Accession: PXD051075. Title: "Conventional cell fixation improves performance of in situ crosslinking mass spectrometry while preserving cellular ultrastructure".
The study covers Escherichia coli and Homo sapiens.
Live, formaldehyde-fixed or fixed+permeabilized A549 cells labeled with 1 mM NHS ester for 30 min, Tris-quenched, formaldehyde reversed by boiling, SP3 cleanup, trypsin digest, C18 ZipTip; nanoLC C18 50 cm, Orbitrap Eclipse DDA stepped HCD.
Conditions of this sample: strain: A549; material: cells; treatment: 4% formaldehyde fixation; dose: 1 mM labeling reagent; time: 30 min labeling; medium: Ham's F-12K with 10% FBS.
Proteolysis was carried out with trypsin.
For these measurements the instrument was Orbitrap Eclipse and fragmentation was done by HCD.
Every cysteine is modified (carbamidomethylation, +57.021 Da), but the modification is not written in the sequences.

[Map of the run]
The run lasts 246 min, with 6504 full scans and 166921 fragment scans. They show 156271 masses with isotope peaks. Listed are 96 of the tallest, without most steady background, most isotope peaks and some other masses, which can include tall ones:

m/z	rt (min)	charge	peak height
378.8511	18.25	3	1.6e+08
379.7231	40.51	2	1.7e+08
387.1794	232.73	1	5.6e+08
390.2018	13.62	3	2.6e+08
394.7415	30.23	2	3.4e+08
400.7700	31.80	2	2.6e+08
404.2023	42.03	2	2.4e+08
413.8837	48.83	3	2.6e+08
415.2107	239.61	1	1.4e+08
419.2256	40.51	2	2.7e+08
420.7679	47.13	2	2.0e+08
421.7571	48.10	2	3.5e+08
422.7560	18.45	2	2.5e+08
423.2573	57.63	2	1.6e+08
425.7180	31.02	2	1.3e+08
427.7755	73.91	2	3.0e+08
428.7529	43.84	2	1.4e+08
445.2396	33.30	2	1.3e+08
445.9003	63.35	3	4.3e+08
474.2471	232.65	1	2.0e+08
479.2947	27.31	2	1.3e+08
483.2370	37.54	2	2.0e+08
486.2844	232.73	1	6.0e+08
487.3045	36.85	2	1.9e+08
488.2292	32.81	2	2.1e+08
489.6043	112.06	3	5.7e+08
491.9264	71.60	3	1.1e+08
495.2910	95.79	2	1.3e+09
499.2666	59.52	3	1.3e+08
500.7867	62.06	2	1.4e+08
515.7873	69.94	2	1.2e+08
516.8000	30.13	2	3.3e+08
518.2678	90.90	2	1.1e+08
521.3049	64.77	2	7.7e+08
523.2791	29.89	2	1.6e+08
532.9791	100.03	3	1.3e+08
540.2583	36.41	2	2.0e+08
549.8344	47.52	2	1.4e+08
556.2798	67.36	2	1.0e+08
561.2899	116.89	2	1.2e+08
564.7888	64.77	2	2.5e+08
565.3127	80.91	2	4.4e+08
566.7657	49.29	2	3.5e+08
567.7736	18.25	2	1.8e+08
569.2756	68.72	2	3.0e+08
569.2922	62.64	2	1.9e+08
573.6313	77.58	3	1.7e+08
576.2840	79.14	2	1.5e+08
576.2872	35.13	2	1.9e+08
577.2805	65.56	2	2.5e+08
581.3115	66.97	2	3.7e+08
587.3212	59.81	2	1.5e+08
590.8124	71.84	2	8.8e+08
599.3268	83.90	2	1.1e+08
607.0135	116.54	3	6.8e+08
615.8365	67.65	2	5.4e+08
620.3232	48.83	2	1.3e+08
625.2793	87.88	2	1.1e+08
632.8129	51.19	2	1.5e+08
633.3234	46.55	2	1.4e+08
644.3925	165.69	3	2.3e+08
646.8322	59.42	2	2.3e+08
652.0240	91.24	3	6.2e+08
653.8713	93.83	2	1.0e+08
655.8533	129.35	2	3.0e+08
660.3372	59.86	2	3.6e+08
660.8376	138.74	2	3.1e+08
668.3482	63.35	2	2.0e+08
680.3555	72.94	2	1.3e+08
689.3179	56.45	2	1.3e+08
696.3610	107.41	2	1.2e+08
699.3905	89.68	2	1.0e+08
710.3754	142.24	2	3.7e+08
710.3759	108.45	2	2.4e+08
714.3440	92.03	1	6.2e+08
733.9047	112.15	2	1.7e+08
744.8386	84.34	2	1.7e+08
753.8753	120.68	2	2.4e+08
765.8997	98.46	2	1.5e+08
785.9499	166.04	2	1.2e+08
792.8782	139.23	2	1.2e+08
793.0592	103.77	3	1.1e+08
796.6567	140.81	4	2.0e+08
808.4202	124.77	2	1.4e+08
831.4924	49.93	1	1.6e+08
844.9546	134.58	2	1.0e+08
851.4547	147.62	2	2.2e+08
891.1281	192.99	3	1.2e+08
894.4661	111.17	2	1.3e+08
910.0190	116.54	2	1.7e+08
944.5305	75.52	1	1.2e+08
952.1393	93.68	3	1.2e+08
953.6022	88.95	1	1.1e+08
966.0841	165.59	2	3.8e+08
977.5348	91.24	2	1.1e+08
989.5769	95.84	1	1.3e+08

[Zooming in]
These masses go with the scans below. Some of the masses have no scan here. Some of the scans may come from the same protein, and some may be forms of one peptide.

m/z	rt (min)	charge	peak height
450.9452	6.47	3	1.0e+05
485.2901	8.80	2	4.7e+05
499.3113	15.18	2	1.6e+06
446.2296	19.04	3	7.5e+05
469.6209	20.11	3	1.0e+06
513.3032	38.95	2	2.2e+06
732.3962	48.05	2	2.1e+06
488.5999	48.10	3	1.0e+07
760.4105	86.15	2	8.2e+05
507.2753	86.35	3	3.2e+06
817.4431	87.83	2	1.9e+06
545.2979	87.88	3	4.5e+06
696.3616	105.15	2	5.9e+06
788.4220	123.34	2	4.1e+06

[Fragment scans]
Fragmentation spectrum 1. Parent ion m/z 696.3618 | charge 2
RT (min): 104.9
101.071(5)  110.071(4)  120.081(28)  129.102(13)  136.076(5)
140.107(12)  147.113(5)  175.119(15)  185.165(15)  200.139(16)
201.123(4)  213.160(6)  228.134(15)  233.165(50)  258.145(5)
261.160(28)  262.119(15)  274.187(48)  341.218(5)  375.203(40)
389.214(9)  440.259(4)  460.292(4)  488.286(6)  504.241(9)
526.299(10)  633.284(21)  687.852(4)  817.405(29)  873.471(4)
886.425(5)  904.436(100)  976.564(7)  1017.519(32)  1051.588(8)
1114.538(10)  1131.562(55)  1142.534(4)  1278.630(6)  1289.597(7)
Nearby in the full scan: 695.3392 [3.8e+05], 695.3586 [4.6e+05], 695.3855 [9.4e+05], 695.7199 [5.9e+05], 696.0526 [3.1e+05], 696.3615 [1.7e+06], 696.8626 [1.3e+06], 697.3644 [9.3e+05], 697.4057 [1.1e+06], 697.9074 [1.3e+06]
Identified fragments: 175.119 [y1 +R], 274.187 [y2 +V], 389.214 [y3 +D], 504.241 [y4 +D], 633.284 [y5 +E], 817.405 [y6 +K[+56.0262]], 904.436 [y7 +S], 1017.519 [y8 +L], 1131.562 [y9 +N], 1278.630 [y10 +F], 261.160 [b2 +LF], 375.203 [b3 +N], 488.286 [b4 +L], 886.425 [y7-H2O], 1114.538 [y9-NH3], 233.165 [a2], 460.292 [a4], 687.852 [prec-NH3²⁺], 200.139 [internal NL-CO], 201.123 [internal LS], 228.134 [internal NL], 262.119 [internal FN], 120.081 [imm F]
Peptide candidates:
1) LFNLSK[+56.0262]EDDVR | 90%
Protein: Small ribosomal subunit protein eS6 (RPS6, P62753)

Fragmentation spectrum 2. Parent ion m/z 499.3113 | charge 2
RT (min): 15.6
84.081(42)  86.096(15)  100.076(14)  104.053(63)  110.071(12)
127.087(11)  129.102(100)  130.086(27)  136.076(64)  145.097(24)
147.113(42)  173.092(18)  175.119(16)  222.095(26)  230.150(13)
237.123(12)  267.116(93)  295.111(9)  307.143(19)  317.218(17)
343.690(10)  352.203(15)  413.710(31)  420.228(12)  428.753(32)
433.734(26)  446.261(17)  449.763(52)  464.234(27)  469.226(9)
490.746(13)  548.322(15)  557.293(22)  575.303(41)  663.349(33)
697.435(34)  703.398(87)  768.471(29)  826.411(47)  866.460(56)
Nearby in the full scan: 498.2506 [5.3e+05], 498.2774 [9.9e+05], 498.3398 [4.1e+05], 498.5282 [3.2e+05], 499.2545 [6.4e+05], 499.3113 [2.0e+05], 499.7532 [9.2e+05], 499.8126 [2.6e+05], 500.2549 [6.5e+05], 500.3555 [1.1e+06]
Identified fragments: 175.119 [y1 +R], 697.435 [y5], 768.471 [y6 +A], 230.150 [b2 +TK], 84.081 [imm K-NH3], 86.096 [imm L/I]
Peptide candidates:
1) TKAPK[+56.0262]IQR | 40%
Protein: Small ribosomal subunit protein eS6 (RPS6, P62753), if the peptide is right

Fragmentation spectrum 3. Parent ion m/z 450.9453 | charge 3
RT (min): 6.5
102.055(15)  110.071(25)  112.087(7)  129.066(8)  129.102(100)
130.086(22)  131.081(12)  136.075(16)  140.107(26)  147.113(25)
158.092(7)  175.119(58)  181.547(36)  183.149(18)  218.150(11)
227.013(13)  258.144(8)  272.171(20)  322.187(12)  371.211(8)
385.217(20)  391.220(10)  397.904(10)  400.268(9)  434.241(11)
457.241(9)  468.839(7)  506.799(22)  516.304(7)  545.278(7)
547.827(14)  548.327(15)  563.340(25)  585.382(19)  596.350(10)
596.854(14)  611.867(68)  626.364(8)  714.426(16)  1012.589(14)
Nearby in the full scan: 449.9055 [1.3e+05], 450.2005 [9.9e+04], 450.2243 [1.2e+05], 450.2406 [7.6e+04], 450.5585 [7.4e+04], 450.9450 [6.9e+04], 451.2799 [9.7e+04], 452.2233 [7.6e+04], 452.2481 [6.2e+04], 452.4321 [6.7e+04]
Identified fragments: 175.119 [y1 +R], 272.171 [y2 +P], 400.268 [y3 +K], 585.382 [y5 +GK], 714.426 [y6 +E], 1012.589 [y8 +NK[+56.0262]], 506.799 [y8²⁺], 563.340 [y9²⁺ +L], 611.867 [y10²⁺ +P], 158.092 [y1-NH3], 102.055 [imm E], 112.087 [imm R-NH3]
Peptide candidates:
1) KPLNK[+56.0262]EGKKPR | 90%
Protein: Small ribosomal subunit protein eS6 (RPS6, P62753)

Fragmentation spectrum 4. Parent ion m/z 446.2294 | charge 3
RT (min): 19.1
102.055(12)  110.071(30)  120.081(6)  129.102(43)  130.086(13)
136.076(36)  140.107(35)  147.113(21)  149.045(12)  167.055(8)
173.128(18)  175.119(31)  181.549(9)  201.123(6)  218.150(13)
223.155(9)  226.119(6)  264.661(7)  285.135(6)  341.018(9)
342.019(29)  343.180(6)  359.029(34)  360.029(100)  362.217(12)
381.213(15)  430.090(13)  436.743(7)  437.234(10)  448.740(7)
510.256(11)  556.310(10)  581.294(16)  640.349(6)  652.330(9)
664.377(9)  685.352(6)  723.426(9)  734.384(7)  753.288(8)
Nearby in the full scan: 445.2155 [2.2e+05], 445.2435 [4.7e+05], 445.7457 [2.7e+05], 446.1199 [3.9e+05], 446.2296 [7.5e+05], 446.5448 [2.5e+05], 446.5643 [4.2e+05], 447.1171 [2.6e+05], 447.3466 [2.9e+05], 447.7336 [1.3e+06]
Identified fragments: 147.113 [y1 +K], 218.150 [y2 +A], 381.213 [y3 +Y], 510.256 [y4 +E], 581.294 [y5 +A], 652.330 [y6 +A], 556.310 [b4], 685.352 [b5 +E], 343.180 [b5²⁺], 129.102 [y1-H2O], 130.086 [y1-NH3], 201.123 [y2-NH3], 226.119 [b2-NH3], 102.055 [imm E], 136.076 [imm Y]
Peptide candidates:
1) KNK[+56.0262]EEAAEYAK | 80%
2) K[+56.0262]NKEEAAEYAK | 10%
Positional isomers that this scan does not fully resolve.
Protein: Small ribosomal subunit protein eS6 (RPS6, P62753)

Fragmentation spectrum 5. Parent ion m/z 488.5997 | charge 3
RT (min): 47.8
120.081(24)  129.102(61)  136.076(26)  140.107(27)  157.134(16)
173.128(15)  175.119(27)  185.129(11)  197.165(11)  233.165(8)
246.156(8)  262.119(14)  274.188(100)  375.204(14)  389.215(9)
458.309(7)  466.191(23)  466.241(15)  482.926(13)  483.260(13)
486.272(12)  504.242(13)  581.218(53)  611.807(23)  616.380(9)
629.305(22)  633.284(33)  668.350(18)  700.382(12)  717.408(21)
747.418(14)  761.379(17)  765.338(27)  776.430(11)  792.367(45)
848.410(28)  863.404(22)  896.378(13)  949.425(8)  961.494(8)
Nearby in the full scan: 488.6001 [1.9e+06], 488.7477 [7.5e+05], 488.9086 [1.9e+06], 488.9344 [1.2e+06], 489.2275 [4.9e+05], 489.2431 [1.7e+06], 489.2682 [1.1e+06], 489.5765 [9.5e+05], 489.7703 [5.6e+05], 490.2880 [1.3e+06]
Against scan 1, the neutral mass is about 72.07 Da heavier. The peaks in common include scan 1's y1, y2, y3, y4 and y5.
Identified fragments: 175.119 [y1 +R], 274.188 [y2 +V], 389.215 [y3 +D], 504.242 [y4 +D], 633.284 [y5 +E], 761.379 [y6 +K], 848.410 [y7 +S], 961.494 [y8 +L], 611.807 [y10²⁺ +FN], 668.350 [y11²⁺ +L], 616.380 [b5], 486.272 [b4-NH3], 482.926 [prec-NH3³⁺], 375.204 [internal LFN], 120.081 [imm F], 483.260 [prec-NH3³⁺ iso1]
Peptide candidates:
1) KLFNLSKEDDVR | 99%
Protein: Small ribosomal subunit protein eS6 (RPS6, P62753)

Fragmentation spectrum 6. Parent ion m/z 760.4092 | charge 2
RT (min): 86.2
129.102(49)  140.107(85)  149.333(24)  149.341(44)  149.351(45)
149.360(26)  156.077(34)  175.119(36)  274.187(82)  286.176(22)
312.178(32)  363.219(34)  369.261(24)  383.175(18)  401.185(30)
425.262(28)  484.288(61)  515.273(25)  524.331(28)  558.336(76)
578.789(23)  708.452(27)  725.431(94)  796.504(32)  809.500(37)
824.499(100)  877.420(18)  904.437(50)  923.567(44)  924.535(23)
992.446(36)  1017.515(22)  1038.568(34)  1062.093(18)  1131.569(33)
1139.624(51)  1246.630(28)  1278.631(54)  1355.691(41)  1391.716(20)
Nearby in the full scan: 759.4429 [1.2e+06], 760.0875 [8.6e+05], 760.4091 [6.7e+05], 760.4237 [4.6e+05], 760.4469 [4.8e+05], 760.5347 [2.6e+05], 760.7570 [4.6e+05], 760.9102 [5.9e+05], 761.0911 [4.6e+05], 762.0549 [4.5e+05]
Compared with scan 5, this peptide measures about 56.03 Da heavier. Shared peaks include scan 5's y1 and y2. Moved by the same mass: scan 5's y7 to 904.437, y8 to 1017.515.
Identified fragments: 175.119 [y1 +R], 274.187 [y2 +V], 904.437 [y7], 1017.515 [y8 +L], 1131.569 [y9 +N], 1278.631 [y10 +F], 1391.716 [y11 +L], 1246.630 [b10]
Peptide candidates:
1) KLFNLSK[+56.0262]EDDVR | 90%
Protein: Small ribosomal subunit protein eS6 (RPS6, P62753)

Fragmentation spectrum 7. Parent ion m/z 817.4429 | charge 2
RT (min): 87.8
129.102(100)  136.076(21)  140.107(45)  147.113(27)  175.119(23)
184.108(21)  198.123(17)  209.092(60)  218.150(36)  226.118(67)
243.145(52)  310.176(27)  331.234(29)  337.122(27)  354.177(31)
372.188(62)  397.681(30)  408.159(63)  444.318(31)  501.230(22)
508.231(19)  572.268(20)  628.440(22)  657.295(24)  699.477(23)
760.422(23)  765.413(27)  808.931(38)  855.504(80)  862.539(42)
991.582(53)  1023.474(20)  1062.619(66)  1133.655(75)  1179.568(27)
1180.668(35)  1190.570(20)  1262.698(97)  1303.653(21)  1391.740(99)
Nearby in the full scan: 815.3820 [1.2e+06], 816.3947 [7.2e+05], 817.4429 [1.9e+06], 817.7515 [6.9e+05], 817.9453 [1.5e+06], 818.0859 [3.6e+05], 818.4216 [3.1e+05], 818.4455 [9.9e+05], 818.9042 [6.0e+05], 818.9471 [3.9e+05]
Identified fragments: 147.113 [y1 +K], 218.150 [y2 +A], 331.234 [y3 +L], 444.318 [y4 +L], 628.440 [y5 +K[+56.0262]], 699.477 [y6 +A], 862.539 [y7 +Y], 991.582 [y8 +E], 1062.619 [y9 +A], 1133.655 [y10 +A], 1262.698 [y11 +E], 1391.740 [y12 +E], 760.422 [y13²⁺ +K], 243.145 [b2 +NK], 372.188 [b3 +E], 501.230 [b4 +E], 572.268 [b5 +A], 1190.570 [b10], 1303.653 [b11 +L], 129.102 [y1-H2O], 226.118 [b2-NH3], 354.177 [b3-H2O], 808.931 [prec-NH3²⁺], 136.076 [imm Y]
Peptide candidates:
1) NKEEAAEYAK[+56.0262]LLAK | 90%
Protein: Small ribosomal subunit protein eS6 (RPS6, P62753)

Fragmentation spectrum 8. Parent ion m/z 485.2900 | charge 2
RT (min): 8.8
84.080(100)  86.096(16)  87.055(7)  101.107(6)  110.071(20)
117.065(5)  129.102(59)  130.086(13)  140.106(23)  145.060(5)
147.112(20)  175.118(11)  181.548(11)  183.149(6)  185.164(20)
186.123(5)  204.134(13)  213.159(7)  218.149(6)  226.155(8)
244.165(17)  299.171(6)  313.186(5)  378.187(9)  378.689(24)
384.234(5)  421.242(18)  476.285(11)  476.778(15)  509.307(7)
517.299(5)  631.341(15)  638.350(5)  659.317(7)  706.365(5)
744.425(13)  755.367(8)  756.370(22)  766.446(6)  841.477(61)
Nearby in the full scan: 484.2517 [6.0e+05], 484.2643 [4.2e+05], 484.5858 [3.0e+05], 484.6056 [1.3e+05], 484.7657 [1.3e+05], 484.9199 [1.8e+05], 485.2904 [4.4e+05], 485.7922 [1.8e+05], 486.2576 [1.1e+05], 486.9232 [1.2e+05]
Relative to scan 3, the neutral mass is about 381.25 Da lighter. Shifted by that mass, divided by the ion's charge: that scan's y5 to 204.134 (y2 here), y8 to 631.341 (y5 here), y10²⁺ to 421.242 (y7²⁺ here).
Identified fragments: 147.112 [y1 +K], 204.134 [y2 +G], 517.299 [y4 +K[+56.0262]E], 631.341 [y5 +N], 744.425 [y6 +L], 841.477 [y7 +P], 421.242 [y7²⁺], 226.155 [b2 +KP], 766.446 [b6], 129.102 [y1-H2O], 130.086 [y1-NH3], 186.123 [y2-H2O], 101.107 [a1], 476.285 [prec-H2O²⁺], 476.778 [prec-NH3²⁺], 509.307 [internal PLNK[+56.0262]], 638.350 [internal PLNK[+56.0262]E], 84.080 [imm K-NH3], 86.096 [imm L/I], 87.055 [imm N]
Peptide candidates:
1) KPLNK[+56.0262]EGK | 85%
Protein: Small ribosomal subunit protein eS6 (RPS6, P62753)

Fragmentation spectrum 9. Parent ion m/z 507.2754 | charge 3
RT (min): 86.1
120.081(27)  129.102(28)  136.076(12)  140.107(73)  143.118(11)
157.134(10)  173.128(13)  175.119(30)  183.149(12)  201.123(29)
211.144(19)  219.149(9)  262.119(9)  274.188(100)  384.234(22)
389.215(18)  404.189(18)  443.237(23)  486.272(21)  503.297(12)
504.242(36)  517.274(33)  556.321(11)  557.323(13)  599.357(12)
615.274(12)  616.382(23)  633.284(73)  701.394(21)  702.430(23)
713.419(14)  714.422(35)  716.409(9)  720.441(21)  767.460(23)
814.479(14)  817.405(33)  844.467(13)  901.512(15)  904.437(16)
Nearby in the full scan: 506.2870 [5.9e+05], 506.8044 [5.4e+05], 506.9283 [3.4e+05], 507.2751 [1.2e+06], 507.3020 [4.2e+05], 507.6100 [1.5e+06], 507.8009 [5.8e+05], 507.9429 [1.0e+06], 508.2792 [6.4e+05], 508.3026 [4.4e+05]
Same neutral mass as scan 6, in a different charge state and at about the same time. Recurring here: scan 6's y1, y2 and y7.
Identified fragments: 175.119 [y1 +R], 274.188 [y2 +V], 389.215 [y3 +D], 504.242 [y4 +D], 633.284 [y5 +E], 817.405 [y6 +K[+56.0262]], 904.437 [y7 +S], 503.297 [b4], 616.382 [b5 +L], 615.274 [y5-H2O], 486.272 [b4-NH3], 599.357 [b5-NH3], 173.128 [internal LS-CO], 201.123 [internal LS], 262.119 [internal FN], 120.081 [imm F]
Peptide candidates:
1) KLFNLSK[+56.0262]EDDVR | 90%
Protein: Small ribosomal subunit protein eS6 (RPS6, P62753)

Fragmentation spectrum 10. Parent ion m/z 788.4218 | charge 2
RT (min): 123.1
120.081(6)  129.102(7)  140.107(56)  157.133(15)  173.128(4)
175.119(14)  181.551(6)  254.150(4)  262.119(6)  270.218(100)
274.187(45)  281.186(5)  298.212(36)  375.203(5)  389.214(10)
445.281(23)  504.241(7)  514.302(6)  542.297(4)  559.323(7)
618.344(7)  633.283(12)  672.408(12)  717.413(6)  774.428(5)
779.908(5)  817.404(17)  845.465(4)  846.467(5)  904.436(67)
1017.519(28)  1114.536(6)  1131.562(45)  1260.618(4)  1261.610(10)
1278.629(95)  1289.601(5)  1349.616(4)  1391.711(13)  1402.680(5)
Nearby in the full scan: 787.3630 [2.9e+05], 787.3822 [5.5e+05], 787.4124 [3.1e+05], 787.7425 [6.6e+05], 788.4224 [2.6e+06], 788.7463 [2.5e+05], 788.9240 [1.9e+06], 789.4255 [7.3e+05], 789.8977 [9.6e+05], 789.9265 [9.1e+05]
Against scan 9, the neutral mass is about 56.02 Da heavier. Recurring here: scan 9's y1, y2, y3, y4, y5, y6 and y7. Moved by the same mass: that scan's b4 to 559.323, b5 to 672.408.
Identified fragments: 175.119 [y1 +R], 274.187 [y2 +V], 389.214 [y3 +D], 504.241 [y4 +D], 633.283 [y5 +E], 817.404 [y6 +K[+56.0262]], 904.436 [y7 +S], 1017.519 [y8 +L], 1131.562 [y9 +N], 1278.629 [y10 +F], 1391.711 [y11 +L], 298.212 [b2 +K[+56.0262]L], 445.281 [b3 +F], 559.323 [b4 +N], 672.408 [b5 +L], 1114.536 [y9-NH3], 1260.618 [y10-H2O], 1261.610 [y10-NH3], 281.186 [b2-NH3], 542.297 [b4-NH3], 157.133 [a1], 270.218 [a2], 779.908 [prec-NH3²⁺], 262.119 [internal FN], 375.203 [internal LFN], 120.081 [imm F]
Peptide candidates:
1) K[+56.0262]LFNLSK[+56.0262]EDDVR | 90%
Protein: Small ribosomal subunit protein eS6 (RPS6, P62753)

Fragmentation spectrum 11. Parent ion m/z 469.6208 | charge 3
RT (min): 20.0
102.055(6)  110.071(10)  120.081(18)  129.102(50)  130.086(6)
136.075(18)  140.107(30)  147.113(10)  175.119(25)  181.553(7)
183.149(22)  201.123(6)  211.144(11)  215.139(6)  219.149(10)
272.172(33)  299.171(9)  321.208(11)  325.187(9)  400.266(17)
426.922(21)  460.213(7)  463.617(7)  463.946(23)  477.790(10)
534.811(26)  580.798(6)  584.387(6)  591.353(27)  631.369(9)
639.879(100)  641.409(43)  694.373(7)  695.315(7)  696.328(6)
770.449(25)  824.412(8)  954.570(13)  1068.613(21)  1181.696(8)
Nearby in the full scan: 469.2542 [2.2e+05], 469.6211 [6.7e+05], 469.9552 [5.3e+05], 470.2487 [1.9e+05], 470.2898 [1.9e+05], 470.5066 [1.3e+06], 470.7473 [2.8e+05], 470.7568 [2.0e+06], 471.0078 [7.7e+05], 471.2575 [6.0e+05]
Against scan 3, this peptide measures about 56.03 Da heavier. Shared peaks include scan 3's y1, y2 and y3. Moved by the same mass, divided by the ion's charge: scan 3's y5 to 641.409, y6 to 770.449, y8 to 1068.613, y8²⁺ to 534.811, y9²⁺ to 591.353.
Identified fragments: 175.119 [y1 +R], 272.172 [y2 +P], 400.266 [y3 +K], 584.387 [y4 +K[+56.0262]], 641.409 [y5 +G], 321.208 [y5²⁺], 770.449 [y6 +E], 954.570 [y7 +K[+56.0262]], 477.790 [y7²⁺], 1068.613 [y8 +N], 534.811 [y8²⁺], 1181.696 [y9 +L], 591.353 [y9²⁺], 639.879 [y10²⁺ +P], 426.922 [y10³⁺], 631.369 [y10-NH3²⁺], 463.617 [prec-H2O³⁺], 463.946 [prec-NH3³⁺], 183.149 [internal PL-CO], 211.144 [internal PL], 299.171 [internal NK[+56.0262]], 325.187 [internal PLN], 102.055 [imm E]
Peptide candidates:
1) KPLNK[+56.0262]EGK[+56.0262]KPR | 90%
Protein: Small ribosomal subunit protein eS6 (RPS6, P62753)

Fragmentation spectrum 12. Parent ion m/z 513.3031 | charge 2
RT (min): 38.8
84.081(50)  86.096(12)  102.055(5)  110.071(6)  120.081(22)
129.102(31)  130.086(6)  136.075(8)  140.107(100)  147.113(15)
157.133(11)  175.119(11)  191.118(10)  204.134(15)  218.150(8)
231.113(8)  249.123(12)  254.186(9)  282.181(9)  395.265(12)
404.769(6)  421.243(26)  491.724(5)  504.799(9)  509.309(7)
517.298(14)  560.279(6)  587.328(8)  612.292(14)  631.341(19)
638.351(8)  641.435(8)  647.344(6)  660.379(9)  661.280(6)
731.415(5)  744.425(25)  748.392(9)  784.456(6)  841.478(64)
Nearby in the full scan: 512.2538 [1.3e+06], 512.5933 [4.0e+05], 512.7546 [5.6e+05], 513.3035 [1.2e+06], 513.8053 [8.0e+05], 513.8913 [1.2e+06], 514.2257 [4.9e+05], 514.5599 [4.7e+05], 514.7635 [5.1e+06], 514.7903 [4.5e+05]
Relative to scan 8, this peptide measures about 56.03 Da heavier. Shared peaks include scan 8's y1, y2, y4, y5, y6, y7 and y7²⁺. Shifted by that mass: scan 8's b2 to 282.181.
Identified fragments: 147.113 [y1 +K], 204.134 [y2 +G], 517.298 [y4 +K[+56.0262]E], 631.341 [y5 +N], 744.425 [y6 +L], 841.478 [y7 +P], 421.243 [y7²⁺], 282.181 [b2 +K[+56.0262]P], 395.265 [b3 +L], 509.309 [b4 +N], 129.102 [y1-H2O], 130.086 [y1-NH3], 157.133 [a1], 254.186 [a2], 638.351 [internal PLNK[+56.0262]E], 84.081 [imm K-NH3], 86.096 [imm L/I], 102.055 [imm E]
Peptide candidates:
1) K[+56.0262]PLNK[+56.0262]EGK | 75%
2) [+56.0262]-KPLNK[+56.0262]EGK | 10%
Positional isomers that this scan does not fully resolve.
Protein: Small ribosomal subunit protein eS6 (RPS6, P62753)

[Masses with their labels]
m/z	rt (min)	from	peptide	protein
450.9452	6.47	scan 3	KPLNK[+56.0262]EGKKPR	RPS6
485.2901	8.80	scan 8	KPLNK[+56.0262]EGK	RPS6
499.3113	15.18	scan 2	TKAPK[+56.0262]IQR (only a guess)	RPS6, if the peptide is right
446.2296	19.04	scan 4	KNK[+56.0262]EEAAEYAK (site uncertain)	RPS6
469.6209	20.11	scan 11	KPLNK[+56.0262]EGK[+56.0262]KPR	RPS6
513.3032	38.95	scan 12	K[+56.0262]PLNK[+56.0262]EGK (site uncertain)	RPS6
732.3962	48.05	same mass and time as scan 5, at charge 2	KLFNLSKEDDVR	RPS6
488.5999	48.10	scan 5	KLFNLSKEDDVR	RPS6
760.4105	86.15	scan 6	KLFNLSK[+56.0262]EDDVR	RPS6
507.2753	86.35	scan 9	KLFNLSK[+56.0262]EDDVR	RPS6
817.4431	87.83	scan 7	NKEEAAEYAK[+56.0262]LLAK	RPS6
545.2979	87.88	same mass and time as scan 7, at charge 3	NKEEAAEYAK[+56.0262]LLAK	RPS6
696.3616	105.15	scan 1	LFNLSK[+56.0262]EDDVR	RPS6
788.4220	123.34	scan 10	K[+56.0262]LFNLSK[+56.0262]EDDVR	RPS6

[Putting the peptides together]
- Scans 1, 3, 4, 5, 6, 7, 8, 9, 10, 11 and 12: 6 peptides of Small ribosomal subunit protein eS6 (RPS6, P62753). These scans cover residues 143-154, 160-170 and 201-215 of its 249 residues. Scan 2 may belong here too.